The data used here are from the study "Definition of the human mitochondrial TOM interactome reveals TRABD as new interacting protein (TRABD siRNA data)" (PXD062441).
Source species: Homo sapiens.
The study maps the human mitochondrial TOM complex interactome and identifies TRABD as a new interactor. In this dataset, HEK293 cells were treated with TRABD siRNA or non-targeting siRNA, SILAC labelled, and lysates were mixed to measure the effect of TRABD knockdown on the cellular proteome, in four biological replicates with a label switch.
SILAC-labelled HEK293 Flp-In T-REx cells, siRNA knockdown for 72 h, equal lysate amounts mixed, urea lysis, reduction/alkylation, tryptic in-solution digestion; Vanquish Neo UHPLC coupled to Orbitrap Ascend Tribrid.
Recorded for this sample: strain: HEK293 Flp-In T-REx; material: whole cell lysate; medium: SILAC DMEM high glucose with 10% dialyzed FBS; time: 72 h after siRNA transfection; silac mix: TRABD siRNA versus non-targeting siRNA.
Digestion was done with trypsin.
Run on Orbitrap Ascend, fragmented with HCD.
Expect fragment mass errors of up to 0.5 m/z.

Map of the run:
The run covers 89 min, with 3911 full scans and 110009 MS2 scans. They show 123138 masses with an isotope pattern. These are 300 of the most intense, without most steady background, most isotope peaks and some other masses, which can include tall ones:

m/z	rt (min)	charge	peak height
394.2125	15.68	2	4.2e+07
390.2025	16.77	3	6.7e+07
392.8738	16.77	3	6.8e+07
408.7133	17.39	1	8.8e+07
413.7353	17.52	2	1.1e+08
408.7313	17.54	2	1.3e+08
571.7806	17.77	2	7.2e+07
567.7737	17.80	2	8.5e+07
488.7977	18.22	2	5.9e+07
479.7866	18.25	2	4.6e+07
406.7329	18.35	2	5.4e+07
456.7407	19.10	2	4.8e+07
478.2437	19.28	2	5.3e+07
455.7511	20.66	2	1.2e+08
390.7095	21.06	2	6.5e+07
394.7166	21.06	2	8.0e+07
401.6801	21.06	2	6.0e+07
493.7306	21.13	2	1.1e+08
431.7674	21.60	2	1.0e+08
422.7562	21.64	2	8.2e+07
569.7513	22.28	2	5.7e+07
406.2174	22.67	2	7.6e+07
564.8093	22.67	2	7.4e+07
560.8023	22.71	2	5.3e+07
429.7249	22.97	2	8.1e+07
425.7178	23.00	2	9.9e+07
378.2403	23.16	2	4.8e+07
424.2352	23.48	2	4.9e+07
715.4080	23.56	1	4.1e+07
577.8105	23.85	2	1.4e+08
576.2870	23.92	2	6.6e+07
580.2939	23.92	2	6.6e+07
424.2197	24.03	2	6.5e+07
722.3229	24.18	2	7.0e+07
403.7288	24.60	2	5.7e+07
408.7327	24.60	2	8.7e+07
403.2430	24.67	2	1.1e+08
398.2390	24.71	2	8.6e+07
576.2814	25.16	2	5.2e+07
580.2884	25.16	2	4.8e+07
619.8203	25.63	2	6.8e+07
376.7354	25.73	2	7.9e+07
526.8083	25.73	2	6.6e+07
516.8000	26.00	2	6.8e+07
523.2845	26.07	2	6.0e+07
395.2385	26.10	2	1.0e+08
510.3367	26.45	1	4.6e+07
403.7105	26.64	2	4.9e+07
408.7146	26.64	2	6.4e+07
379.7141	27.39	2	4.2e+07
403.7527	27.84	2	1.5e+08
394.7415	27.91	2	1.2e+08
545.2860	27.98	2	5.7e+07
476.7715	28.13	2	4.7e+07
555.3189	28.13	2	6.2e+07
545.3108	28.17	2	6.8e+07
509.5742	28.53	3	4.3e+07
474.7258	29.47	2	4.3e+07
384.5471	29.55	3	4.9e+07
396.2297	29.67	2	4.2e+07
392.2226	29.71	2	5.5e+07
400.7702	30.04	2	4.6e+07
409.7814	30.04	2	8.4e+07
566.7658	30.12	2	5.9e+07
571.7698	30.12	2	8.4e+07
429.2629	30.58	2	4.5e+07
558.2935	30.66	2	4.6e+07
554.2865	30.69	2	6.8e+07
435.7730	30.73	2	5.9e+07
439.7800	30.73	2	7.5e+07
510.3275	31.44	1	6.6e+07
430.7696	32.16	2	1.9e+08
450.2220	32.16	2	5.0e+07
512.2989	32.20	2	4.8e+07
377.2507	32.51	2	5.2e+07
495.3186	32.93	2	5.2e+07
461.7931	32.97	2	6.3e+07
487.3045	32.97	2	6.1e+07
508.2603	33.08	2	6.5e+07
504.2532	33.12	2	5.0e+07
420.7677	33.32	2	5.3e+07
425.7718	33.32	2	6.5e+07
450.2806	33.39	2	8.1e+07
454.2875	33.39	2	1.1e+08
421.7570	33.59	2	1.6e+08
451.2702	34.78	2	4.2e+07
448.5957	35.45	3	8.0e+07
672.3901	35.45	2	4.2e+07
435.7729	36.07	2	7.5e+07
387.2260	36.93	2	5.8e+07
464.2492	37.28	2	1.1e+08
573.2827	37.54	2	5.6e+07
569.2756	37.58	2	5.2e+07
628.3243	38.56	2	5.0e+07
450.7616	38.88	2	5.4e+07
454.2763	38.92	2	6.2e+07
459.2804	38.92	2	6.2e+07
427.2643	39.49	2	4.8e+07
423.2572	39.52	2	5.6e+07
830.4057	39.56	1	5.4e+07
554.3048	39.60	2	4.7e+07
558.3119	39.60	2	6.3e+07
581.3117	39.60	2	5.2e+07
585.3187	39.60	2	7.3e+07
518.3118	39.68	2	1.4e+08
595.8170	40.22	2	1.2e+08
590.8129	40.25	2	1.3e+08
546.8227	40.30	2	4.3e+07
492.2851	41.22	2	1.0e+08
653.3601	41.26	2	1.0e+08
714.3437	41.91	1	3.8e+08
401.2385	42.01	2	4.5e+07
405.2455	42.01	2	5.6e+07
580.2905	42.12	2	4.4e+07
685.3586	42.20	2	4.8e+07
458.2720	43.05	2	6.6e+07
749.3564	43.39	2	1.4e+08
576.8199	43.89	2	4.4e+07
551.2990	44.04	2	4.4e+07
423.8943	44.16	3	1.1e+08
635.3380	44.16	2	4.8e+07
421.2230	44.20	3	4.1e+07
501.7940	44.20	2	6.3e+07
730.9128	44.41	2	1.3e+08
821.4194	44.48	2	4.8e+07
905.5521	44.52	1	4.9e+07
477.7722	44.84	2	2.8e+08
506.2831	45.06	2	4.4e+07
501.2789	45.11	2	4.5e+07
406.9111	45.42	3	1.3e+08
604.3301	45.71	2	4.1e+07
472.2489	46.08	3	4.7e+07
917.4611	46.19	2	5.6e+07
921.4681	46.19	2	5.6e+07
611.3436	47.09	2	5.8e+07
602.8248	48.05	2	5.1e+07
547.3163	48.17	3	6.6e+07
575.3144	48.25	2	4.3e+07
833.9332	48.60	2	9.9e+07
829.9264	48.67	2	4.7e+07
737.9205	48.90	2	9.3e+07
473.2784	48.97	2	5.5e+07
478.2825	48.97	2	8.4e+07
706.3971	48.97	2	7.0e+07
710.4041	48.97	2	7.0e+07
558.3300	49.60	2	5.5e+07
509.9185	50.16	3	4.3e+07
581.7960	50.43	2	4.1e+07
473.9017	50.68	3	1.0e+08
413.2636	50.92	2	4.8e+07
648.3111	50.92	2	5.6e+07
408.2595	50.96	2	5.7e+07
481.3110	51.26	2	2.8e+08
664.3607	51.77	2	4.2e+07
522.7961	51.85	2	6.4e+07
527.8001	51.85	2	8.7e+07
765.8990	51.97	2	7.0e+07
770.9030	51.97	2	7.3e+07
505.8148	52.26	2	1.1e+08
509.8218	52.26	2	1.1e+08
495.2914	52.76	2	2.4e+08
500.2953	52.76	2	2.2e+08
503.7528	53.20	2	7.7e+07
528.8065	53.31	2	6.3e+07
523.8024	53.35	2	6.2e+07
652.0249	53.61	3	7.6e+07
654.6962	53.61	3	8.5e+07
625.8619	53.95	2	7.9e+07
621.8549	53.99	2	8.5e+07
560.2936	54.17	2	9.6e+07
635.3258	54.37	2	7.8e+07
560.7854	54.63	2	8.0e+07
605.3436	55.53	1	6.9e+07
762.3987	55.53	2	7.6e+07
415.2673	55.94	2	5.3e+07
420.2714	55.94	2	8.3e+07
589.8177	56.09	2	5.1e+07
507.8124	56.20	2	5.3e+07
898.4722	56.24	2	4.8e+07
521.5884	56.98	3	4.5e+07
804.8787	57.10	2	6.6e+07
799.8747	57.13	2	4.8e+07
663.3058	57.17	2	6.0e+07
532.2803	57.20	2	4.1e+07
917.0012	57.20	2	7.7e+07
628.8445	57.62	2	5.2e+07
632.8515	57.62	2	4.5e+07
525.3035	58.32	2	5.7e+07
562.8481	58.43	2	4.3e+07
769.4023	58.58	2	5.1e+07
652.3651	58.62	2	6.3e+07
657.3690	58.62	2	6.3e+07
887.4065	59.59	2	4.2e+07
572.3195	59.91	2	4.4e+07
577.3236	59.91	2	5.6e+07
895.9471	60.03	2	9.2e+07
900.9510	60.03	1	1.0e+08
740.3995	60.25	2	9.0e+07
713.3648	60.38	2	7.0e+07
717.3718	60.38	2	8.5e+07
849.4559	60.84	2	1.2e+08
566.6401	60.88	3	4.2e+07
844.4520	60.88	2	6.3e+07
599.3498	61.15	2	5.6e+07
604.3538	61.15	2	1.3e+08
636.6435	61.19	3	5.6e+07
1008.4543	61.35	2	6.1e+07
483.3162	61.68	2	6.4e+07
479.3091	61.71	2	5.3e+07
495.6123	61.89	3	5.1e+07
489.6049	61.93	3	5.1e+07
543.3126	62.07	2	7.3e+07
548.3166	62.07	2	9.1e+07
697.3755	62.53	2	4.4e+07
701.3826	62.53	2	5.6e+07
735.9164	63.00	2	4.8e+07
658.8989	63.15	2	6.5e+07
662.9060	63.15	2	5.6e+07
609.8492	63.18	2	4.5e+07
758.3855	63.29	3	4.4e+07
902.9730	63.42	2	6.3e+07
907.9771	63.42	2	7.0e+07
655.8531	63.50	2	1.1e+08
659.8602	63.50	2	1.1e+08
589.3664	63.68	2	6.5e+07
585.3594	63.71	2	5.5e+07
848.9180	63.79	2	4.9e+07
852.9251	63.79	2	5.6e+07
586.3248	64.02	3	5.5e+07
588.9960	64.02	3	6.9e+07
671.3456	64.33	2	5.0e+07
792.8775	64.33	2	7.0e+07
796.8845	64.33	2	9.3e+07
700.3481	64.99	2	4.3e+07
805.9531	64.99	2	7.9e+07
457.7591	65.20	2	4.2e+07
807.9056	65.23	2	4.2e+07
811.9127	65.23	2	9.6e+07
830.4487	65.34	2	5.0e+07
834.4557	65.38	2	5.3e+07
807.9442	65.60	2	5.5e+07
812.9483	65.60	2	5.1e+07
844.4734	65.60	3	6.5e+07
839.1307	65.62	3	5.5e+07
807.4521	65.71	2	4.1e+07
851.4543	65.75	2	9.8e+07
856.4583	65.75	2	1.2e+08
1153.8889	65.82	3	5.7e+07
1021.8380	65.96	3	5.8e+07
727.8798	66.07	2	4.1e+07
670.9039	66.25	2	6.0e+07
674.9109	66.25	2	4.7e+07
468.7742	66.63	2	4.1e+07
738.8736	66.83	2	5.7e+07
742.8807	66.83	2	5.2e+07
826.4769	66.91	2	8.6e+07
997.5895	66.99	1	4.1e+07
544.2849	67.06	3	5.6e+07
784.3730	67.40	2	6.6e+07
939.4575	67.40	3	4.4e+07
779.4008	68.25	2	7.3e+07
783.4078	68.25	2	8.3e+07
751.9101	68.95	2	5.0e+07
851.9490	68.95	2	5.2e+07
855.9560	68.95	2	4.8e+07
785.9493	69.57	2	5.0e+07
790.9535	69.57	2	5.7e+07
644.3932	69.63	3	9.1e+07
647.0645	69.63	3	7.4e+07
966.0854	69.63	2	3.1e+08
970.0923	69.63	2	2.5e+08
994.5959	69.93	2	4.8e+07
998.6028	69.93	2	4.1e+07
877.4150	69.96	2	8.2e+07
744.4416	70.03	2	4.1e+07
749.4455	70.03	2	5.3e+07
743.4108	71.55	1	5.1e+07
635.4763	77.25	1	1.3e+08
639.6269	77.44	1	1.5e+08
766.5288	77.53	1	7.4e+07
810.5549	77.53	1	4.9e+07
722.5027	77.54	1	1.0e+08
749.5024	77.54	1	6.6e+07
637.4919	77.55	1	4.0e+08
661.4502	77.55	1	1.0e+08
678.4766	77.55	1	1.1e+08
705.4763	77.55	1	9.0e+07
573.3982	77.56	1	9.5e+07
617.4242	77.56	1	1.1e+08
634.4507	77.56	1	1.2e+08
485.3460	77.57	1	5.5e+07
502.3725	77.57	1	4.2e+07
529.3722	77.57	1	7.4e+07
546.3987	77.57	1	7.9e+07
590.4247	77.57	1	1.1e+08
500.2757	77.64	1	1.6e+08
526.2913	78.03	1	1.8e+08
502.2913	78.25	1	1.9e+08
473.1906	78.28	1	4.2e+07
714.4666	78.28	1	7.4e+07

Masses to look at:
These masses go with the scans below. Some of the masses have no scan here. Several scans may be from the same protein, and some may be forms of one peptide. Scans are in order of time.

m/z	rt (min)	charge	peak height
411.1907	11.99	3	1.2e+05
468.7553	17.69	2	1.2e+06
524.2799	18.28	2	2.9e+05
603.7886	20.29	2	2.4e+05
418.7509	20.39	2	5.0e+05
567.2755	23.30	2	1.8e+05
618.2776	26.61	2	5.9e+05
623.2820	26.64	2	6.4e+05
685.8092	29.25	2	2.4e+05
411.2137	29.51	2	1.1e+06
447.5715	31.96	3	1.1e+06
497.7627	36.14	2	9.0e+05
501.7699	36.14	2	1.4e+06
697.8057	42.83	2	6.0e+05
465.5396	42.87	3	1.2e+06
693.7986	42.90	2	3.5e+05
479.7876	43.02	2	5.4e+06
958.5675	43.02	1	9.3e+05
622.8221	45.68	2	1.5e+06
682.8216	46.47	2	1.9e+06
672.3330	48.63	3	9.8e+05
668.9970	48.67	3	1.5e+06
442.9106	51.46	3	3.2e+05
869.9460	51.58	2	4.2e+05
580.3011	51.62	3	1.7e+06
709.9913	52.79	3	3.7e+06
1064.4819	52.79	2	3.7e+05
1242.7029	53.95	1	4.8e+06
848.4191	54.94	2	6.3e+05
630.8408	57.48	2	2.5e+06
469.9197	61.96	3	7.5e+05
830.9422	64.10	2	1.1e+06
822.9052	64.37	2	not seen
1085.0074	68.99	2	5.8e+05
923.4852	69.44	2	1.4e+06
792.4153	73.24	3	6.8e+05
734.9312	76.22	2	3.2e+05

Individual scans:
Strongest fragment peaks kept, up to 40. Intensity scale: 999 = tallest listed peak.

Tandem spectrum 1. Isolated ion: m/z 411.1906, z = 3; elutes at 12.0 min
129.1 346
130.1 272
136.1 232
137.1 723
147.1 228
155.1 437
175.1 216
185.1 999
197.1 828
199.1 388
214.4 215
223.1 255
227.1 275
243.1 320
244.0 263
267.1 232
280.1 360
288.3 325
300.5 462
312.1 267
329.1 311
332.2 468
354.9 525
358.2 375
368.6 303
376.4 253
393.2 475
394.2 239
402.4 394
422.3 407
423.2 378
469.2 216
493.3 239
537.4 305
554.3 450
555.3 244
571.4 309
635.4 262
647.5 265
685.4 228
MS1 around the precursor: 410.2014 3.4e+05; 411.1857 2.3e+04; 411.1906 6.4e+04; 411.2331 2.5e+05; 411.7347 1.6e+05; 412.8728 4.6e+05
Ion assignments: 136.1: b2 2+; 175.1: y1; 214.4: b1; 243.1: a2 or y4 2+; 300.5: y5 2+; 312.1: y3-NH3; 329.1: y3; 358.2: y6 2+
Proposed peptide: (+57.02)-RGMDDDRGPR, doubtful
Protein: Eukaryotic translation initiation factor 3 subunit A (EIF3A, Q14152), if the peptide is right

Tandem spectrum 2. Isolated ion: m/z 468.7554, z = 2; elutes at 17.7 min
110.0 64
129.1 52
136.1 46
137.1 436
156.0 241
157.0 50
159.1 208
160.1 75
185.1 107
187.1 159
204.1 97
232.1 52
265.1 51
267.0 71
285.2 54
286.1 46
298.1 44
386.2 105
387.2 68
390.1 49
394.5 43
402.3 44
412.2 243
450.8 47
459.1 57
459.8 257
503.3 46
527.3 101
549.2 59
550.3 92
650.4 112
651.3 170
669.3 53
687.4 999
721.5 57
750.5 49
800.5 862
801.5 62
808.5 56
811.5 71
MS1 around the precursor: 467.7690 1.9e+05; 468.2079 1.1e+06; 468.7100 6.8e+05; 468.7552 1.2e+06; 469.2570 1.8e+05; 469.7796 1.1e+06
Ion assignments: 185.1: y1; 232.1: b2-H2O; 298.1: y2; 412.2: y3; 459.8: prec-H2O 2+; 527.3: y4; 669.3: y5-H2O; 687.4: y5; 800.5: y6; 801.5: y6 M+1
Proposed peptide: K(+8.01)LC(+57.02)DNLR(+10.01), confident
Protein: Eukaryotic translation initiation factor 3 subunit A (EIF3A, Q14152)

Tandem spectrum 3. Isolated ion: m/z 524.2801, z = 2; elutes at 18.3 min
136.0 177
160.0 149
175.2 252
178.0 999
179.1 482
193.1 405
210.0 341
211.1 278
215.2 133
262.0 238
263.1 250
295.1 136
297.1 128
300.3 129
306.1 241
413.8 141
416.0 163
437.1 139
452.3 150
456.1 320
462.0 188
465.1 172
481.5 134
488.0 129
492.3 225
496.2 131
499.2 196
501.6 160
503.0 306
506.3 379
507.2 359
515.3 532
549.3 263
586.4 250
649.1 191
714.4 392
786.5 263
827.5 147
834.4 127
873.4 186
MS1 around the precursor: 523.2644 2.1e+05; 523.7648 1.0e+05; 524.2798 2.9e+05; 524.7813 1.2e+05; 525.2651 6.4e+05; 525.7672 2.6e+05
Ion assignments: 175.2: y1; 262.0: y2; 462.0: y4; 499.2: b4; 515.3: prec-H2O 2+; 549.3: y5; 586.4: b5; 786.5: b7; 834.4: y8; 873.4: b8
Proposed peptide: (+57.02)-RLGDSSLSR, leaning
Protein: Eukaryotic translation initiation factor 3 subunit A (EIF3A, Q14152), if the peptide is right

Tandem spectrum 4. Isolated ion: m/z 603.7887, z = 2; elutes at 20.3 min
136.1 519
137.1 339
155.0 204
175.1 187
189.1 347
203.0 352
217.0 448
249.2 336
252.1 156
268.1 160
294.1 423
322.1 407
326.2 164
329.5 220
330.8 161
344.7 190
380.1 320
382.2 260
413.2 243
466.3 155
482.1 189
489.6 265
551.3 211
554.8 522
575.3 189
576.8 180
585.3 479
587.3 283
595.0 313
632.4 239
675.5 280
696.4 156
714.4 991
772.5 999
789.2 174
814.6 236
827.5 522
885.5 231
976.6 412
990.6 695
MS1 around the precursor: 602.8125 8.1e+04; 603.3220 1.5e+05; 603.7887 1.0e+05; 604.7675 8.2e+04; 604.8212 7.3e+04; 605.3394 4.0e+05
Ion assignments: 136.1: immonium Y; 155.0: y1; 189.1: a2; 217.0: b2; 252.1: y2-NH3; 326.2: y3; 380.1: b3; 413.2: y4; 466.3: y5-H2O; 551.3: y10-H2O 2+; 585.3: y6; 595.0: prec-H2O 2+; 696.4: y7-H2O; 714.4: y7; 827.5: y8; 990.6: y9
Proposed peptide: SEYIETASGNK(+8.01), confident
Protein: Dynactin subunit 5 (DCTN5, Q9BTE1)

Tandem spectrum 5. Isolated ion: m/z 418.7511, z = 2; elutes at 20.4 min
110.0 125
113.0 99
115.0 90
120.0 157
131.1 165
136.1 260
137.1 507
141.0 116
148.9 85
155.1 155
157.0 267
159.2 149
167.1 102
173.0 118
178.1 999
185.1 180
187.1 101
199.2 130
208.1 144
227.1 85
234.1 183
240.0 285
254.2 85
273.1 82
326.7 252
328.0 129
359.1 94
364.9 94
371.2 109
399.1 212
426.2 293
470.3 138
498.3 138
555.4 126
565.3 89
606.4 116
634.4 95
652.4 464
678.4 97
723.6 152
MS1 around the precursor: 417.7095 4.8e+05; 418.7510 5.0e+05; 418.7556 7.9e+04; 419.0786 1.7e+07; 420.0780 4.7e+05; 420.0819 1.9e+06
Ion assignments: 137.1: y1-H2O; 155.1: y1; 157.0: a2; 167.1: b2-H2O; 185.1: b2; 254.2: y2 or a3; 326.7: y6 2+; 426.2: y4; 555.4: y5; 565.3: b6-H2O; 652.4: y6; 723.6: y7
Proposed peptide: IAPETAVK(+8.01), confident
Protein: Mitochondrial adenyl nucleotide antiporter SLC25A24 (SLC25A24, Q6NUK1)

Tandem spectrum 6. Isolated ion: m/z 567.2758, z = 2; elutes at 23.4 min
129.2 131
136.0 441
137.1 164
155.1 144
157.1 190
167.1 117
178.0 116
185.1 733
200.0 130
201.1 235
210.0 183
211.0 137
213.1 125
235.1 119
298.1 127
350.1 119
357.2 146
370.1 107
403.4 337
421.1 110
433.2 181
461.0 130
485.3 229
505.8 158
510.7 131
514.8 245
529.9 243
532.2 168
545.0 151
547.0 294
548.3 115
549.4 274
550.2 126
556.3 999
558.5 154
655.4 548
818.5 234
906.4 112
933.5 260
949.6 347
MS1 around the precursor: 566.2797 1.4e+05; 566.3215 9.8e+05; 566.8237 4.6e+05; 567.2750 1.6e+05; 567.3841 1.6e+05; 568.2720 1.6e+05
Ion assignments: 136.0: immonium Y; 167.1: y1-H2O; 185.1: y1; 201.1: b2; 298.1: b3-H2O; 357.2: y3; 485.3: y4; 556.3: y5; 558.5: prec-H2O 2+; 655.4: y6; 818.5: y7; 933.5: y8; 949.6: b9
Proposed peptide: EADYVAQATR(+10.01), confident
Protein: Heme-binding protein 1 (HEBP1, Q9NRV9)

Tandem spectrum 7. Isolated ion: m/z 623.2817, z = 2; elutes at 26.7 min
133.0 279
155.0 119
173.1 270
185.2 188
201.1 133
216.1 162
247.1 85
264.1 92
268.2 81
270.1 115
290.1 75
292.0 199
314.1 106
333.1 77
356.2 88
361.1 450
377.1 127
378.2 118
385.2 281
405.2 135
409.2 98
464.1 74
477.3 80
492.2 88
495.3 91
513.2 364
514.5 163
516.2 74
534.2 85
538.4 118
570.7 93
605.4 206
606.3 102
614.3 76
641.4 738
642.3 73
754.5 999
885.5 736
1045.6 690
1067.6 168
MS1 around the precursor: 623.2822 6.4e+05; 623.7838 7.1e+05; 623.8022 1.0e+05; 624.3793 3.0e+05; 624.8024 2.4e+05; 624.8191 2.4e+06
Ion assignments: 173.1: a2; 185.2: y1; 201.1: b2; 314.1: y2; 333.1: a3; 361.1: b3; 385.2: y3; 464.1: a4; 492.2: b4; 495.3: y4-H2O; 513.2: y4; 514.5: y8-H2O 2+; 605.4: b5; 606.3: b5 M+1; 614.3: prec-H2O 2+; 641.4: y5; 642.3: y5 M+1; 754.5: y6; 885.5: y7; 1045.6: y8
Proposed peptide: AEC(+57.02)MLQQAER(+10.01), confident
Protein: Plastin-2 (LCP1, P13796)

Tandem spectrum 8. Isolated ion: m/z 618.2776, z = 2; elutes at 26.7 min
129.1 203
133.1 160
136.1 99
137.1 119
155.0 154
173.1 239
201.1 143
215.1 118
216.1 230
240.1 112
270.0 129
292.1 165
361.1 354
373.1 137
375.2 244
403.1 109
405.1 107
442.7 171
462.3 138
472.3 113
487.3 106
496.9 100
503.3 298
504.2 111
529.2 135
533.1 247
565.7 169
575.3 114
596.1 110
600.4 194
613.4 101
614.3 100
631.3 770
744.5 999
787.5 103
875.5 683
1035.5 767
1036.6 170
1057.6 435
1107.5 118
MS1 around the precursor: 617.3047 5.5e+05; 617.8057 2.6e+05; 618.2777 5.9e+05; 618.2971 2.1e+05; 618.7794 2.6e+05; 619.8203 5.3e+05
Compared with scan 7, this peptide measures about 10.01 Da lighter. Recurring here: that scan's b2 and b3. Moved by the same mass: scan 7's y3 to 375.2, y4 to 503.3, y5 to 631.3, y6 to 744.5, y7 to 875.5.
Ion assignments: 173.1: a2; 201.1: b2; 361.1: b3; 375.2: y3; 503.3: y4; 504.2: y4 M+1; 613.4: y5-H2O; 631.3: y5; 744.5: y6; 875.5: y7; 1035.5: y8; 1036.6: y8 M+1
Proposed peptide: AEC(+57.02)MLQQAER, confident
Protein: Plastin-2 (LCP1, P13796)

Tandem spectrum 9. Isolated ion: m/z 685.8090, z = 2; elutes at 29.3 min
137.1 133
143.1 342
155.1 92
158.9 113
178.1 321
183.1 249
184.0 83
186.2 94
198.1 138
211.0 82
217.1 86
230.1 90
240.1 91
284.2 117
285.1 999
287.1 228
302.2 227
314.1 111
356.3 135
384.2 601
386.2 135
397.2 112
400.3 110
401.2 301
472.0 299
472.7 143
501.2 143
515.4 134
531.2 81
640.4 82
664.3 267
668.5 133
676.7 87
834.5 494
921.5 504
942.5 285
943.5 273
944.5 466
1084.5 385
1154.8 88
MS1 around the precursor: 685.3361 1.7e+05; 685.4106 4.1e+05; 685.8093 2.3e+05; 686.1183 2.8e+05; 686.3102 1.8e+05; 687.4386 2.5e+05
Ion assignments: 137.1: y1-H2O; 155.1: y1; 287.1: b3; 386.2: y3; 501.2: y4; 664.3: y5; 676.7: prec-H2O 2+; 834.5: y7; 921.5: y8; 1084.5: y9
Proposed peptide: TGQYSGIYDC(+57.02)AK(+8.01), confident
Protein: Mitochondrial adenyl nucleotide antiporter SLC25A24 (SLC25A24, Q6NUK1)

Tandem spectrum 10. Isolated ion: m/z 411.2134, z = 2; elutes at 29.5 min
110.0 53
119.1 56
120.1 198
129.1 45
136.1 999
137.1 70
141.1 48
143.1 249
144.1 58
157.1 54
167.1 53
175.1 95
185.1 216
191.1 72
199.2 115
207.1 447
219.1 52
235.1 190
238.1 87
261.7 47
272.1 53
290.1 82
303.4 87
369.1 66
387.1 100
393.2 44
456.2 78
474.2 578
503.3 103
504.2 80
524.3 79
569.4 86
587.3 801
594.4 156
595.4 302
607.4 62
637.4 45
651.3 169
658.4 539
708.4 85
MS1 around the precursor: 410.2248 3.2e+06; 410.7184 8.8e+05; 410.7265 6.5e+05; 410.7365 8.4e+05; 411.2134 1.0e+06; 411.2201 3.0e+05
Ion assignments: 167.1: y1-H2O; 185.1: y1; 207.1: a2; 235.1: b2; 238.1: y2-H2O or y4 2+; 369.1: y3-H2O; 387.1: y3; 456.2: y4-H2O; 474.2: y4; 569.4: y5-H2O; 587.3: y5; 637.4: b6; 658.4: y6
Proposed peptide: YAISMAR(+10.01), confident
Protein: Plastin-2 (LCP1, P13796)

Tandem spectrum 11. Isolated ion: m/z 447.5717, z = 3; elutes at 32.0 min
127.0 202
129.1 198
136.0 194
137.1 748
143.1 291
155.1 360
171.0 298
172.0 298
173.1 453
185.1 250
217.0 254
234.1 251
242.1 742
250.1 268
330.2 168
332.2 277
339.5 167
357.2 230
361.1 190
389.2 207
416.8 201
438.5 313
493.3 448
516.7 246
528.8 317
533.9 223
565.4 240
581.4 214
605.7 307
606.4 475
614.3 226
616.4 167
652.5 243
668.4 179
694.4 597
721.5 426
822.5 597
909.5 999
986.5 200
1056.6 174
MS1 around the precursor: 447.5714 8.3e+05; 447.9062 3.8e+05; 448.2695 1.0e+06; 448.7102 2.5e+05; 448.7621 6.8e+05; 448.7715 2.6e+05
Ion assignments: 137.1: y1-H2O; 143.1: a2; 155.1: y1; 171.0: b2; 242.1: y2; 357.2: y3; 361.1: y6 2+; 493.3: y4; 528.8: y9 2+; 606.4: y5; 614.3: y11 2+; 721.5: y6; 822.5: y7; 909.5: y8; 1056.6: y9
Proposed peptide: IGNFSTDIK(+8.01)DSK(+8.01), confident
Protein: Plastin-2 (LCP1, P13796)

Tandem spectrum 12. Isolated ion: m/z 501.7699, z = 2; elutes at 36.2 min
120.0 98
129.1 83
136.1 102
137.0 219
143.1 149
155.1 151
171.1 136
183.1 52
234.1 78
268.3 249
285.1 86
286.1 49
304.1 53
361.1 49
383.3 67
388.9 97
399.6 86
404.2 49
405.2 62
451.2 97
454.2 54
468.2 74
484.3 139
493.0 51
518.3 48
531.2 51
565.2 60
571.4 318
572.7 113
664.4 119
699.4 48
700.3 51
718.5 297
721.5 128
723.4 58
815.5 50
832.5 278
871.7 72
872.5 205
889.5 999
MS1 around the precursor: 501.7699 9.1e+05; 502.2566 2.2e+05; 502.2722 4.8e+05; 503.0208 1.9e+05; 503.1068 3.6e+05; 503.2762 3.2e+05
Compared with scan 11, this peptide measures about 338.17 Da lighter. Recurring here: that scan's b2 and y1. Moved by the same mass: that scan's y5 to 268.3 (y2 here), y6 to 383.3 (y3 here), y7 to 484.3 (y4 here), y8 to 571.4 (y5 here), y9 to 718.5 (y6 here).
Ion assignments: 143.1: a2; 155.1: y1; 171.1: b2; 268.3: y2; 285.1: b3; 383.3: y3; 404.2: a4; 484.3: y4; 493.0: prec-H2O 2+; 571.4: y5; 718.5: y6; 815.5: y7-NH3; 832.5: y7; 872.5: y8-NH3; 889.5: y8
Proposed peptide: IGNFSTDIK(+8.01), confident
Protein: Plastin-2 (LCP1, P13796)

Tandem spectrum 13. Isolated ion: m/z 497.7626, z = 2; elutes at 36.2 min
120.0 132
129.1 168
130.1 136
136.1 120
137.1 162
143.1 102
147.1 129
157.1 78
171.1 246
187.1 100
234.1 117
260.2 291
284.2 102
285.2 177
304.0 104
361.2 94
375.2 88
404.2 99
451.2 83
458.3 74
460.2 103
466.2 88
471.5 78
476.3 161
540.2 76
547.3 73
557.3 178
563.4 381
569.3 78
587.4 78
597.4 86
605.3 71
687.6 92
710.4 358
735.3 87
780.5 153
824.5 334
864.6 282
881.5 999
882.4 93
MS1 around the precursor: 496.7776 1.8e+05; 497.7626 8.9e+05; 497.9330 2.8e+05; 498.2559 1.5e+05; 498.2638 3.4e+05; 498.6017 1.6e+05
Against scan 12, the neutral mass is about 8.01 Da lighter. Recurring here: that scan's b2 and b3. Moved by the same mass: that scan's y1 to 147.1, y2 to 260.2, y3 to 375.2, y4 to 476.3, y5 to 563.4.
Ion assignments: 120.0: immonium F; 129.1: y1-H2O; 143.1: a2; 147.1: y1; 171.1: b2; 260.2: y2; 285.2: b3; 375.2: y3; 458.3: y4-H2O; 476.3: y4; 563.4: y5; 710.4: y6; 735.3: b7; 824.5: y7; 881.5: y8; 882.4: y8 M+1
Proposed peptide: IGNFSTDIK, confident
Protein: Plastin-2 (LCP1, P13796)

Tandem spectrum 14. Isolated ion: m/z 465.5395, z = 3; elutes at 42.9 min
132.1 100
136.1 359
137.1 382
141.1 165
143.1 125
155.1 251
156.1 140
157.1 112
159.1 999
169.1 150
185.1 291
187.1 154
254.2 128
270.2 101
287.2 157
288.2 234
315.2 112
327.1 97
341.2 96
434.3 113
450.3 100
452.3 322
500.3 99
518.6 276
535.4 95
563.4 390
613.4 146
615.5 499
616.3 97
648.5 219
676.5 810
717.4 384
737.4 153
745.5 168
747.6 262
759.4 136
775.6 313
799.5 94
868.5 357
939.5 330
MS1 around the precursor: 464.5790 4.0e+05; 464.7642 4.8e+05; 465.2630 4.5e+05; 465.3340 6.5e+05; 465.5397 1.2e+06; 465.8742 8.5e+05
Ion assignments: 137.1: y1-H2O; 155.1: y1 or b2-H2O; 159.1: immonium W; 270.2: y2; 327.1: y3; 341.2: b3-H2O; 563.4: b10 2+; 737.4: y6; 868.5: y7; 939.5: y8
Proposed peptide: DGWPAMC(+57.02)IHGDK(+8.01), confident
Protein: Probable ATP-dependent RNA helicase DDX17 (DDX17, Q92841)

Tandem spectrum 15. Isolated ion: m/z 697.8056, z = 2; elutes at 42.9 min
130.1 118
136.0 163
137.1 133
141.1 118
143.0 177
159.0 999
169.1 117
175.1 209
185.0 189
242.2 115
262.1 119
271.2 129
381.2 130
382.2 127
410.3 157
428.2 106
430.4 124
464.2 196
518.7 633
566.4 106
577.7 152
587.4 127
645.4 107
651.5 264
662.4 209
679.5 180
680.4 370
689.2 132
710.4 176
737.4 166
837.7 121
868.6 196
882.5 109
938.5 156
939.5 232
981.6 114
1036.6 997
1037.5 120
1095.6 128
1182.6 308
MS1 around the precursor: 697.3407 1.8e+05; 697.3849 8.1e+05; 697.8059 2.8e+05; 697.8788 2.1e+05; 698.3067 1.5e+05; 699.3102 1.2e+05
The same neutral mass as scan 14, in a different charge state and at about the same time. Shared peaks include that scan's y6, y7 and y8.
Ion assignments: 159.0: immonium W; 428.2: a4; 464.2: y4; 518.7: y9 2+; 689.2: prec-H2O 2+; 737.4: y6; 868.6: y7; 939.5: y8; 1036.6: y9; 1037.5: y9 M+1
Proposed peptide: DGWPAMC(+57.02)IHGDK(+8.01), confident
Protein: Probable ATP-dependent RNA helicase DDX17 (DDX17, Q92841)

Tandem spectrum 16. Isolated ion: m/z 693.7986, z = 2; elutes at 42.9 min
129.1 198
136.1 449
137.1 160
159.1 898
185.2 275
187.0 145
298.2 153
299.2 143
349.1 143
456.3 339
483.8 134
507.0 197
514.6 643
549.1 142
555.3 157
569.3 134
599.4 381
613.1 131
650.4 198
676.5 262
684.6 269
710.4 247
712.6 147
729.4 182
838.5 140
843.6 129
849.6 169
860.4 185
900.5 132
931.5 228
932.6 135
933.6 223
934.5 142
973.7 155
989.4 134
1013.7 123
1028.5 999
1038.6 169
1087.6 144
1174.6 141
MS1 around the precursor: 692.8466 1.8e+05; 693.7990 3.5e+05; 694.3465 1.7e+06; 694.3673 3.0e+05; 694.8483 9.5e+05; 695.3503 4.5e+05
Relative to scan 15, this peptide measures about 8.01 Da lighter. Shifted by that mass, divided by the ion's charge: scan 15's y6 to 729.4, y7 to 860.4, y9 to 1028.5, y9 2+ to 514.6.
Ion assignments: 159.1: immonium W; 456.3: y4 or b4; 514.6: y9 2+; 569.3: y5; 729.4: y6; 860.4: y7; 931.5: y8 or b8; 1028.5: y9
Proposed peptide: DGWPAMC(+57.02)IHGDK, confident
Protein: Probable ATP-dependent RNA helicase DDX17 (DDX17, Q92841)

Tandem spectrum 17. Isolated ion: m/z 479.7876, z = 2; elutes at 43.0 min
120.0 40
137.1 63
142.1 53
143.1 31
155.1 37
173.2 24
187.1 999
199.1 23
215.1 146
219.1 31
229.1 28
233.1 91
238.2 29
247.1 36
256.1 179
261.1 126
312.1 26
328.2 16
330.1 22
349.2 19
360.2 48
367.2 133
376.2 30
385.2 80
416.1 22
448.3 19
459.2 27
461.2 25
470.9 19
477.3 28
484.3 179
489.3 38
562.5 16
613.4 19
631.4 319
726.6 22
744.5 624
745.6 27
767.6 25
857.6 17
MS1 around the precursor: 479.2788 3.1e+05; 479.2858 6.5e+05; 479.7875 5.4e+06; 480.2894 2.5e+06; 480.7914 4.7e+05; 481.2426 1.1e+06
Ion assignments: 120.0: immonium F; 137.1: y1-H2O; 155.1: y1; 187.1: a2; 215.1: b2; 238.2: y2-H2O; 256.1: y2; 328.2: b3; 367.2: y3-H2O; 385.2: y3; 484.3: y4; 613.4: y5-H2O; 631.4: y5; 726.6: y6-H2O; 744.5: y6; 745.6: y6 M+1
Proposed peptide: TIIFVETK(+8.01), confident
Protein: Probable ATP-dependent RNA helicase DDX17 (DDX17, Q92841)

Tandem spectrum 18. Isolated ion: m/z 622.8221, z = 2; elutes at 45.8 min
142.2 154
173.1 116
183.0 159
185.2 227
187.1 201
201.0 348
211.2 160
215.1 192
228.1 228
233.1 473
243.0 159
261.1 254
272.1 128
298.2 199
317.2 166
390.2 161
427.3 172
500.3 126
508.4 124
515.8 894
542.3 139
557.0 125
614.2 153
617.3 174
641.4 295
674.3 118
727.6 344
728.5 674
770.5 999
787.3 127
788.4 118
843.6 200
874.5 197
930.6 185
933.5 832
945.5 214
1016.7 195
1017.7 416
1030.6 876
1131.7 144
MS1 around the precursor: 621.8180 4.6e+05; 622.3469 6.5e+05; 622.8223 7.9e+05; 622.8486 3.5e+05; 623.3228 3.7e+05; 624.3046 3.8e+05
Ion assignments: 185.2: y1; 187.1: a2; 215.1: b2; 298.2: y2; 427.3: y3; 515.8: y8 2+; 542.3: y4; 614.2: prec-H2O 2+; 641.4: y5; 770.5: y6; 933.5: y7; 1030.6: y8; 1131.7: y9
Proposed peptide: LTPYEVDELR(+10.01), confident
Protein: Probable ATP-dependent RNA helicase DDX17 (DDX17, Q92841)

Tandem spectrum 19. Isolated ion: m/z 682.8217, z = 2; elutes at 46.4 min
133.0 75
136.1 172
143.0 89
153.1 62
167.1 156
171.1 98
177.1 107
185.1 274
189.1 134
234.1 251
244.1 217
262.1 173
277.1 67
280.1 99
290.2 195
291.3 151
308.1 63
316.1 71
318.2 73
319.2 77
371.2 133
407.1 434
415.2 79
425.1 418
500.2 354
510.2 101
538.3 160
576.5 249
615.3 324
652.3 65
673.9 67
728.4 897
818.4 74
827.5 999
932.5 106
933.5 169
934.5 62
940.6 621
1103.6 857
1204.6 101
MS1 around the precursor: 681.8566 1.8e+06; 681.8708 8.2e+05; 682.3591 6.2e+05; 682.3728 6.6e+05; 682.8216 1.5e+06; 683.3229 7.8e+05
Ion assignments: 133.0: a1; 136.1: immonium Y; 167.1: y1-H2O; 185.1: y1; 234.1: a2; 244.1: b2-H2O; 262.1: b2; 308.1: y5 2+; 371.2: y3; 407.1: b3-H2O; 425.1: b3; 500.2: y4; 510.2: a4; 538.3: b4; 615.3: y5; 673.9: prec-H2O 2+; 728.4: y6; 827.5: y7; 940.6: y8; 1103.6: y9; 1204.6: y10
Proposed peptide: C(+57.02)TYLVLDEADR(+10.01), confident
Protein: Probable ATP-dependent RNA helicase DDX17 (DDX17, Q92841)

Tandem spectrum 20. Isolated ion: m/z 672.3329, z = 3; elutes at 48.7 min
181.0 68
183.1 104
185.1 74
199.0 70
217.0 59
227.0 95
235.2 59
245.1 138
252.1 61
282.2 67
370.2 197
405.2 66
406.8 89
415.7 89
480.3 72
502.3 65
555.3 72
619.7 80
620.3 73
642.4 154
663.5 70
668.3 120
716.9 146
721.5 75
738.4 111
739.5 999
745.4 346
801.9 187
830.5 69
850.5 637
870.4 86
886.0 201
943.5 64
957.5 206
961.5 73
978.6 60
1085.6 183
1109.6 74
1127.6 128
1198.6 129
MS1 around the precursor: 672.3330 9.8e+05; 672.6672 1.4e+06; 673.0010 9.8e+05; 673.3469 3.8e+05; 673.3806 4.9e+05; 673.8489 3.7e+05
Ion assignments: 185.1: y1; 217.0: a2; 227.0: b2-H2O; 245.1: b2; 370.2: y6 2+; 555.3: y4; 642.4: y5; 668.3: y11 2+; 716.9: y12 2+; 721.5: y6-H2O; 739.5: y6; 745.4: y13 2+; 801.9: y14 2+; 850.5: y15 2+; 870.4: y7; 886.0: y16 2+; 943.5: y17 2+; 957.5: y8; 1085.6: y9; 1127.6: b11-H2O; 1198.6: y10
Proposed peptide: EDAPIGPHLQSMPSEQIR(+10.01), confident
Protein: Eukaryotic translation initiation factor 3 subunit A (EIF3A, Q14152)

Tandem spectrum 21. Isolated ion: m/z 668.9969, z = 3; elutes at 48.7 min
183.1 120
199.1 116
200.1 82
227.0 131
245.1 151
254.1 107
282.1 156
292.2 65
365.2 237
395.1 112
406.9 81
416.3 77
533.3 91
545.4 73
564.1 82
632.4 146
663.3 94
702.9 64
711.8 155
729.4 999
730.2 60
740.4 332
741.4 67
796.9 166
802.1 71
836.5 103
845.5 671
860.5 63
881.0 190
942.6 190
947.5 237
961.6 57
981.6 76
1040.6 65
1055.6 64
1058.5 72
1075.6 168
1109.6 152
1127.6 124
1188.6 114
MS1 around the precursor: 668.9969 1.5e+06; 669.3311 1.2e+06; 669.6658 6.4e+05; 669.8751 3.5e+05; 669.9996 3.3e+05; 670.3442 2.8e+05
Compared with scan 20, this peptide measures about 10.01 Da lighter. Shared peaks include scan 20's b2. Shifted by that mass, divided by the ion's charge: that scan's y4 to 545.4, y5 to 632.4, y6 to 729.4, y6 2+ to 365.2, y7 to 860.5.
Ion assignments: 227.0: b2-H2O; 245.1: b2; 292.2: b6 2+; 365.2: y6 2+; 395.1: b4-H2O; 416.3: y3; 545.4: y4; 632.4: y5; 702.9: y12-H2O 2+; 711.8: y12 2+; 729.4: y6; 740.4: y13 2+; 796.9: y14 2+; 836.5: y15-H2O 2+; 845.5: y15 2+; 860.5: y7; 881.0: y16 2+; 947.5: y8; 1040.6: b10-H2O; 1075.6: y9; 1127.6: b11-H2O; 1188.6: y10
Proposed peptide: EDAPIGPHLQSMPSEQIR, confident
Protein: Eukaryotic translation initiation factor 3 subunit A (EIF3A, Q14152)

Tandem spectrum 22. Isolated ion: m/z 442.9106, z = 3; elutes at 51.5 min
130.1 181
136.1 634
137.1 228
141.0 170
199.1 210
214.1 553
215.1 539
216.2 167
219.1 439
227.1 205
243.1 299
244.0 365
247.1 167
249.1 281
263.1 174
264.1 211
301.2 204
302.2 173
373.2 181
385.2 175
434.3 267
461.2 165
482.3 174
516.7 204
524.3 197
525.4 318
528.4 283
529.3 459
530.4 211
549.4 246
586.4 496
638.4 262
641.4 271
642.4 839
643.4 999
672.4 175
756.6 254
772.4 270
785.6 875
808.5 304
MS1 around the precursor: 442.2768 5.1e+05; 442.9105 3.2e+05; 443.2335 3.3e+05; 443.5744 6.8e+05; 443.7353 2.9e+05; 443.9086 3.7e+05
Ion assignments: 136.1: immonium Y; 249.1: a2; 434.3: y3; 461.2: y7 2+; 549.4: y4; 808.5: y6
Proposed peptide: YLELC(+57.02)VDLR(+10.01)K(+8.01), confident
Protein: Eukaryotic translation initiation factor 3 subunit A (EIF3A, Q14152)

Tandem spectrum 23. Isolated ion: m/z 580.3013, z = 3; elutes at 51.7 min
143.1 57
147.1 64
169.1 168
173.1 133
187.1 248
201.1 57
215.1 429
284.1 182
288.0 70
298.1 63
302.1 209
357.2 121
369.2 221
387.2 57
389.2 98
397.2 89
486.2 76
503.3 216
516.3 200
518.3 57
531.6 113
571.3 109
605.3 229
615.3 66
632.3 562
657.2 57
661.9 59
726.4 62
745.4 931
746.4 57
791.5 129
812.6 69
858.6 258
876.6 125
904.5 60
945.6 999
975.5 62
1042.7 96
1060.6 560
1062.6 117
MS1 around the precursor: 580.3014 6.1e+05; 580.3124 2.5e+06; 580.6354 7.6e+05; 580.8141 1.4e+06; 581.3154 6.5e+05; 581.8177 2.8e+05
Ion assignments: 288.0: b3; 302.1: y5 2+ or y8 3+; 389.2: a4; 503.3: y9 2+ or b10 2+; 531.6: y10 2+; 605.3: y11 2+; 661.9: y12 2+; 726.4: y13 2+; 791.5: y7; 904.5: y8; 1062.6: y10
Proposed peptide: TGEEIFGTIGMR(+10.01)PNAK(+8.01), fairly confident
Protein: Protein arginine N-methyltransferase 1 (PRMT1, Q99873)

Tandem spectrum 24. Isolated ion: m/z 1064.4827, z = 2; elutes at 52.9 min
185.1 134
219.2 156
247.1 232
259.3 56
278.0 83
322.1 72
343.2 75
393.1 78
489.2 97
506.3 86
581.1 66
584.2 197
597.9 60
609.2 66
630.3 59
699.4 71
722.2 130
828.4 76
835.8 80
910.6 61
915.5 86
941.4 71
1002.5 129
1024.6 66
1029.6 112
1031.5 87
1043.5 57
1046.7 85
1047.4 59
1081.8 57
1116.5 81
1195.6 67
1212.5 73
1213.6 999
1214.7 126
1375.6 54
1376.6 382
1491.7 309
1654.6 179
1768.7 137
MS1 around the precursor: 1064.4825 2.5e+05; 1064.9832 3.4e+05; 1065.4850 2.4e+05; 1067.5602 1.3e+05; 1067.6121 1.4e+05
Ion assignments: 185.1: y1; 219.2: a2; 247.1: b2; 322.1: y2; 343.2: b3-NH3; 584.2: y4; 609.2: a5; 699.4: y5; 828.4: y6; 915.5: y7 or b7; 941.4: y15 2+; 1002.5: y8; 1116.5: y9; 1213.6: y10 or b10; 1376.6: y11; 1491.7: y12; 1654.6: y13; 1768.7: y14
Proposed peptide: FVINYDYPNSSEDYVHR(+10.01), confident
Protein: Probable ATP-dependent RNA helicase DDX17 (DDX17, Q92841)

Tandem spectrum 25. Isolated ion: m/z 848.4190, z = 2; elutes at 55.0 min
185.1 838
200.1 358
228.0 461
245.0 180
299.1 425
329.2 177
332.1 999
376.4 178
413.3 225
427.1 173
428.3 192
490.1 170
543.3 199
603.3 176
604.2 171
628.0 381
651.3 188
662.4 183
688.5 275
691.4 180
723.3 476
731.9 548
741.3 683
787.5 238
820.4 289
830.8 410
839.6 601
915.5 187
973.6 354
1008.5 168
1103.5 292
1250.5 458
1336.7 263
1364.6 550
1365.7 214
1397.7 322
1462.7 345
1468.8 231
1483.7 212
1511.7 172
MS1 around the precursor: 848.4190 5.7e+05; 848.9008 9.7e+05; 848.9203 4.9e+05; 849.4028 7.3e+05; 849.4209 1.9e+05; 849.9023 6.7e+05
Ion assignments: 185.1: y1; 332.1: y2; 628.0: y9 2+; 688.5: y5; 723.3: b6; 741.3: y11 2+; 787.5: y6; 839.6: prec-H2O 2+; 973.6: y7; 1008.5: b8; 1103.5: b9-H2O; 1336.7: a11; 1364.6: b11; 1365.7: b11 M+1; 1483.7: a12; 1511.7: b12
Proposed peptide: SQPER(+10.01)DWVLNEFR(+10.01), confident
Protein: Probable ATP-dependent RNA helicase DDX17 (DDX17, Q92841)

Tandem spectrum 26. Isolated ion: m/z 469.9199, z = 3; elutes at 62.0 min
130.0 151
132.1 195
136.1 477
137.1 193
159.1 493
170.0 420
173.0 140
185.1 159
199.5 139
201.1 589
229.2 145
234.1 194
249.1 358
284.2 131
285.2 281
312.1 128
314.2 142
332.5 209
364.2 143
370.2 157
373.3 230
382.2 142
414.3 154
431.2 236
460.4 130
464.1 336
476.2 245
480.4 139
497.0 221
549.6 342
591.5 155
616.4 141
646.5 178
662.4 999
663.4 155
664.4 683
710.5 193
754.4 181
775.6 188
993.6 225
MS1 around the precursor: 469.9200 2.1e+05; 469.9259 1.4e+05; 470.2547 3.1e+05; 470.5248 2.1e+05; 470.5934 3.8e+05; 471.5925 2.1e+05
Ion assignments: 159.1: immonium W; 284.2: y2; 414.3: y3-NH3; 431.2: y3; 464.1: prec-H2O 3+; 480.4: b8-H2O 2+; 664.4: y5; 993.6: y8
Proposed peptide: WDLSELPK(+8.01)FEK(+8.01), tentative
Protein: Probable ATP-dependent RNA helicase DDX17 (DDX17, Q92841), if the peptide is right

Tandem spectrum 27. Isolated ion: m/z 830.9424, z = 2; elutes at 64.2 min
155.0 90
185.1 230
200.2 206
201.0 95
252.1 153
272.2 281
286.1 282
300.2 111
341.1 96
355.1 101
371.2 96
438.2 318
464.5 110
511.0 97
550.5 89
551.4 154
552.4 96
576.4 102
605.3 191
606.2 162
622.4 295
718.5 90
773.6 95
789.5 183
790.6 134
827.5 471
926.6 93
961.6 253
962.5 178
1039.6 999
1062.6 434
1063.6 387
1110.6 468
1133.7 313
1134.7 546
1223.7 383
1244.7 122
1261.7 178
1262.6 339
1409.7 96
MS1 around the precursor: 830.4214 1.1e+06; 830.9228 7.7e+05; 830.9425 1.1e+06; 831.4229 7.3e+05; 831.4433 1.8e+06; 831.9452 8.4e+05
Ion assignments: 185.1: y1; 252.1: b2; 300.2: y2; 438.2: b3; 551.4: b4; 605.3: b5-NH3; 622.4: b5; 773.6: y13 2+; 827.5: y7; 1039.6: y9; 1110.6: y10; 1223.7: y11; 1409.7: y12
Proposed peptide: DK(+8.01)WLAPDGLIFPDR(+10.01), confident
Protein: Protein arginine N-methyltransferase 1 (PRMT1, Q99873)

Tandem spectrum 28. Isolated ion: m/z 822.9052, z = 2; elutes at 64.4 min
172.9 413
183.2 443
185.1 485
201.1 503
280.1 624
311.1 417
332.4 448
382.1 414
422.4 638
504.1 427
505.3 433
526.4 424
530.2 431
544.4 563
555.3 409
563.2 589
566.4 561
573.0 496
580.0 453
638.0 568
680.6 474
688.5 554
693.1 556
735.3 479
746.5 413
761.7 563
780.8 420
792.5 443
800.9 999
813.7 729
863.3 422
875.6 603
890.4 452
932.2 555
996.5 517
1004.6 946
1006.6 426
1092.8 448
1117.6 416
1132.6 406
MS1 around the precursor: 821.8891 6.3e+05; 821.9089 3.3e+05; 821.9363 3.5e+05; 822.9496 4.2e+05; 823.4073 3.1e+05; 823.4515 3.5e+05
Ion assignments: no assignments
Proposed peptide: unassigned

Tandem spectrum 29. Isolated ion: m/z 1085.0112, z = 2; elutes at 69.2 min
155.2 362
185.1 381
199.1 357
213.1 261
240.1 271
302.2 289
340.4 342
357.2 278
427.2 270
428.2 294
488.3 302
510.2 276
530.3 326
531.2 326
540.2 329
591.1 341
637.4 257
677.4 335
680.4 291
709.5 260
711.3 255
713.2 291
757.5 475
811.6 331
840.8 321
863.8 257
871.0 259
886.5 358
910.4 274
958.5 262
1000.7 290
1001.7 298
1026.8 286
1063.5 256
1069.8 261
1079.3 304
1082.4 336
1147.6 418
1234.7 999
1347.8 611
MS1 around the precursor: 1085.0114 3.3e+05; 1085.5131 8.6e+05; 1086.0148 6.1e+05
Ion assignments: 155.2: y1; 302.2: y2; 488.3: b5; 530.3: y4; 757.5: y6; 886.5: y7; 1000.7: y8; 1147.6: y9; 1234.7: y10; 1347.8: y11
Proposed peptide: VDTDGNGYISFNELNDLFK(+8.01), confident
Protein: Plastin-2 (LCP1, P13796)

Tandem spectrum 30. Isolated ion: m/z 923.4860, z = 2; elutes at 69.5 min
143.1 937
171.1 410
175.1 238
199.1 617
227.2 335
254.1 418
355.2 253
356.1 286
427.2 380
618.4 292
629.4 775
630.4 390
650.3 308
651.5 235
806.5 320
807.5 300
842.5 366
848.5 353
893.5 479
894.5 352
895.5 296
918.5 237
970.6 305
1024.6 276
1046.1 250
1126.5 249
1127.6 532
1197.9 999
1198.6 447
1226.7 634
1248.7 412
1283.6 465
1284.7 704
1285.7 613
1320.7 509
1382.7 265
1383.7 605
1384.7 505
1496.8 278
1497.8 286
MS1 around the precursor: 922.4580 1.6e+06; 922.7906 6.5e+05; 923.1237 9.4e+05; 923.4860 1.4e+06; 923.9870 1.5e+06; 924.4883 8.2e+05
Ion assignments: 171.1: a2; 199.1: b2; 427.2: b4; 848.5: y7; 1320.7: y13
Proposed peptide: VVLDVGSGTGILC(+57.02)MFAAK(+8.01), tentative
Protein: Protein arginine N-methyltransferase 1 (PRMT1, Q99873), if the peptide is right

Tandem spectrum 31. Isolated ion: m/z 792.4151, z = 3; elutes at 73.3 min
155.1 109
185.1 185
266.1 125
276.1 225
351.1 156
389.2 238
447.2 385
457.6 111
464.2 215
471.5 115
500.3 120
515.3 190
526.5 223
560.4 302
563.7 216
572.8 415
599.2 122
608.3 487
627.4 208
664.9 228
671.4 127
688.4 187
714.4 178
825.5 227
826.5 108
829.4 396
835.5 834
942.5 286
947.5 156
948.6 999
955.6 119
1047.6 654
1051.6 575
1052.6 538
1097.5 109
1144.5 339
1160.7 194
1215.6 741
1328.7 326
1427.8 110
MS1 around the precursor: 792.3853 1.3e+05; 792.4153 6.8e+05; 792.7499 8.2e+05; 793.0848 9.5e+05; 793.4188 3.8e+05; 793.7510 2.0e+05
Ion assignments: 155.1: y1; 266.1: y2-H2O; 351.1: b3; 447.2: y3; 464.2: b4; 515.3: b9 2+; 560.4: y4; 563.7: b10-H2O 2+; 572.8: b10 2+; 608.3: b11 2+; 627.4: b5; 664.9: b12 2+ or y11-H2O 2+; 671.4: y5-NH3; 688.4: y5; 714.4: b6 or b13 2+; 829.4: b7; 835.5: y6; 942.5: b8; 947.5: y16-H2O 2+; 948.6: y7; 1047.6: y8; 1144.5: b10; 1160.7: y9; 1215.6: b11; 1328.7: b12; 1427.8: b13
Proposed peptide: VNHLYSDLSDALVIFQLYEK(+8.01), confident
Protein: Plastin-2 (LCP1, P13796)

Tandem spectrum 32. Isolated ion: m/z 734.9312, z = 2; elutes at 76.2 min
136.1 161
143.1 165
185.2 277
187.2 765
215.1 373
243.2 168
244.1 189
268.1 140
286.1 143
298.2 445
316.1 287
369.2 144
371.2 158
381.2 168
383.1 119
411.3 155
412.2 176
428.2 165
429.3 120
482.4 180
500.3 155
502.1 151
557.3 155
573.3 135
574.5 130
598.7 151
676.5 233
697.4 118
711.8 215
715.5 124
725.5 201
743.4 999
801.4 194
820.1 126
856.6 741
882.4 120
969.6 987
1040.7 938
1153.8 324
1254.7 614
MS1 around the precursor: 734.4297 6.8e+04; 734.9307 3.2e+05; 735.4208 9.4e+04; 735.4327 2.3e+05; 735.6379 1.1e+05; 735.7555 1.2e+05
Ion assignments: 185.2: y1; 187.2: a2; 215.1: b2; 298.2: y2-H2O or b3-H2O; 316.1: y2 or b3; 411.3: b4-H2O or y3-H2O; 412.2: y3-NH3 or b4-NH3; 429.3: y3 or b4; 482.4: b5-H2O; 500.3: b5; 557.3: y4; 743.4: y5; 856.6: y6; 969.6: y7; 1040.7: y8; 1153.8: y9 or b10; 1254.7: y10
Proposed peptide: TLTLALIWQLMR(+10.01), confident
Protein: Plastin-2 (LCP1, P13796)

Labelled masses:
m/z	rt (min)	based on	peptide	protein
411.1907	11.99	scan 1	(+57.02)-RGMDDDRGPR (only a guess)	EIF3A, if the peptide is right
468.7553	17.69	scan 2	K(+8.01)LC(+57.02)DNLR(+10.01)	EIF3A
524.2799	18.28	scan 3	(+57.02)-RLGDSSLSR (uncertain)	EIF3A, if the peptide is right
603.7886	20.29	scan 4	SEYIETASGNK(+8.01)	DCTN5
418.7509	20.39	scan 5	IAPETAVK(+8.01)	SLC25A24
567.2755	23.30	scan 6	EADYVAQATR(+10.01)	HEBP1
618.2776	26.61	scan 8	AEC(+57.02)MLQQAER	LCP1
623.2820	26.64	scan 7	AEC(+57.02)MLQQAER(+10.01)	LCP1
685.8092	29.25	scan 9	TGQYSGIYDC(+57.02)AK(+8.01)	SLC25A24
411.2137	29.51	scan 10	YAISMAR(+10.01)	LCP1
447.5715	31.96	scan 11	IGNFSTDIK(+8.01)DSK(+8.01)	LCP1
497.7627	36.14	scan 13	IGNFSTDIK	LCP1
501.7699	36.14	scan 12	IGNFSTDIK(+8.01)	LCP1
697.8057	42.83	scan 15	DGWPAMC(+57.02)IHGDK(+8.01)	DDX17
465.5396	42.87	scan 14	DGWPAMC(+57.02)IHGDK(+8.01)	DDX17
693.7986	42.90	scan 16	DGWPAMC(+57.02)IHGDK	DDX17
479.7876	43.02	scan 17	TIIFVETK(+8.01)	DDX17
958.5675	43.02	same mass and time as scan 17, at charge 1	TIIFVETK(+8.01)	DDX17
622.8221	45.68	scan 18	LTPYEVDELR(+10.01)	DDX17
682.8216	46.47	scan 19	C(+57.02)TYLVLDEADR(+10.01)	DDX17
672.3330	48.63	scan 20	EDAPIGPHLQSMPSEQIR(+10.01)	EIF3A
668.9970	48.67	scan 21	EDAPIGPHLQSMPSEQIR	EIF3A
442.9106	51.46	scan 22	YLELC(+57.02)VDLR(+10.01)K(+8.01)	EIF3A
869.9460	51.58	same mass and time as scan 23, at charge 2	TGEEIFGTIGMR(+10.01)PNAK(+8.01)	PRMT1
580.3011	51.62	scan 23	TGEEIFGTIGMR(+10.01)PNAK(+8.01)	PRMT1
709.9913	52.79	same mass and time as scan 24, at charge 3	FVINYDYPNSSEDYVHR(+10.01)	DDX17
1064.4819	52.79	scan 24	FVINYDYPNSSEDYVHR(+10.01)	DDX17
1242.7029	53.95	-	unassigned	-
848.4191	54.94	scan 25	SQPER(+10.01)DWVLNEFR(+10.01)	DDX17
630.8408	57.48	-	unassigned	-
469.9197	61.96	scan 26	WDLSELPK(+8.01)FEK(+8.01) (uncertain)	DDX17, if the peptide is right
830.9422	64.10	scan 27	DK(+8.01)WLAPDGLIFPDR(+10.01)	PRMT1
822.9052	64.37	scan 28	unassigned	-
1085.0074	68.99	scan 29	VDTDGNGYISFNELNDLFK(+8.01)	LCP1
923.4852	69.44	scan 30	VVLDVGSGTGILC(+57.02)MFAAK(+8.01) (uncertain)	PRMT1, if the peptide is right
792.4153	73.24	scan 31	VNHLYSDLSDALVIFQLYEK(+8.01)	LCP1
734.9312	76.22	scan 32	TLTLALIWQLMR(+10.01)	LCP1

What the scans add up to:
- Scans 2, 20, 21 and 22: 3 peptides of Eukaryotic translation initiation factor 3 subunit A (EIF3A, Q14152). These scans cover residues 54-63, 196-202 and 503-520 of its 1382 residues. Scans 1 and 3 may belong here too.
- Scans 5 and 9: 2 peptides of Mitochondrial adenyl nucleotide antiporter SLC25A24 (SLC25A24, Q6NUK1). These scans cover residues 261-268 and 321-332 of its 477 residues.
- Scans 7, 8, 10, 11, 12, 13, 29, 31 and 32: 7 peptides of Plastin-2 (LCP1, P13796). These scans cover residues 21-39, 286-297, 334-343, 413-432, 489-500 and 585-591 of its 627 residues.
- Scans 14, 15, 16, 17, 18, 19, 24 and 25: 6 peptides of Probable ATP-dependent RNA helicase DDX17 (DDX17, Q92841). These scans cover residues 144-153, 319-329, 421-428, 441-465 and 489-505 of its 729 residues. Scan 26 may belong here too.
- Scans 23 and 27: 2 peptides of Protein arginine N-methyltransferase 1 (PRMT1, Q99873). These scans cover residues 182-195 and 327-342 of its 371 residues. Scan 30 may belong here too.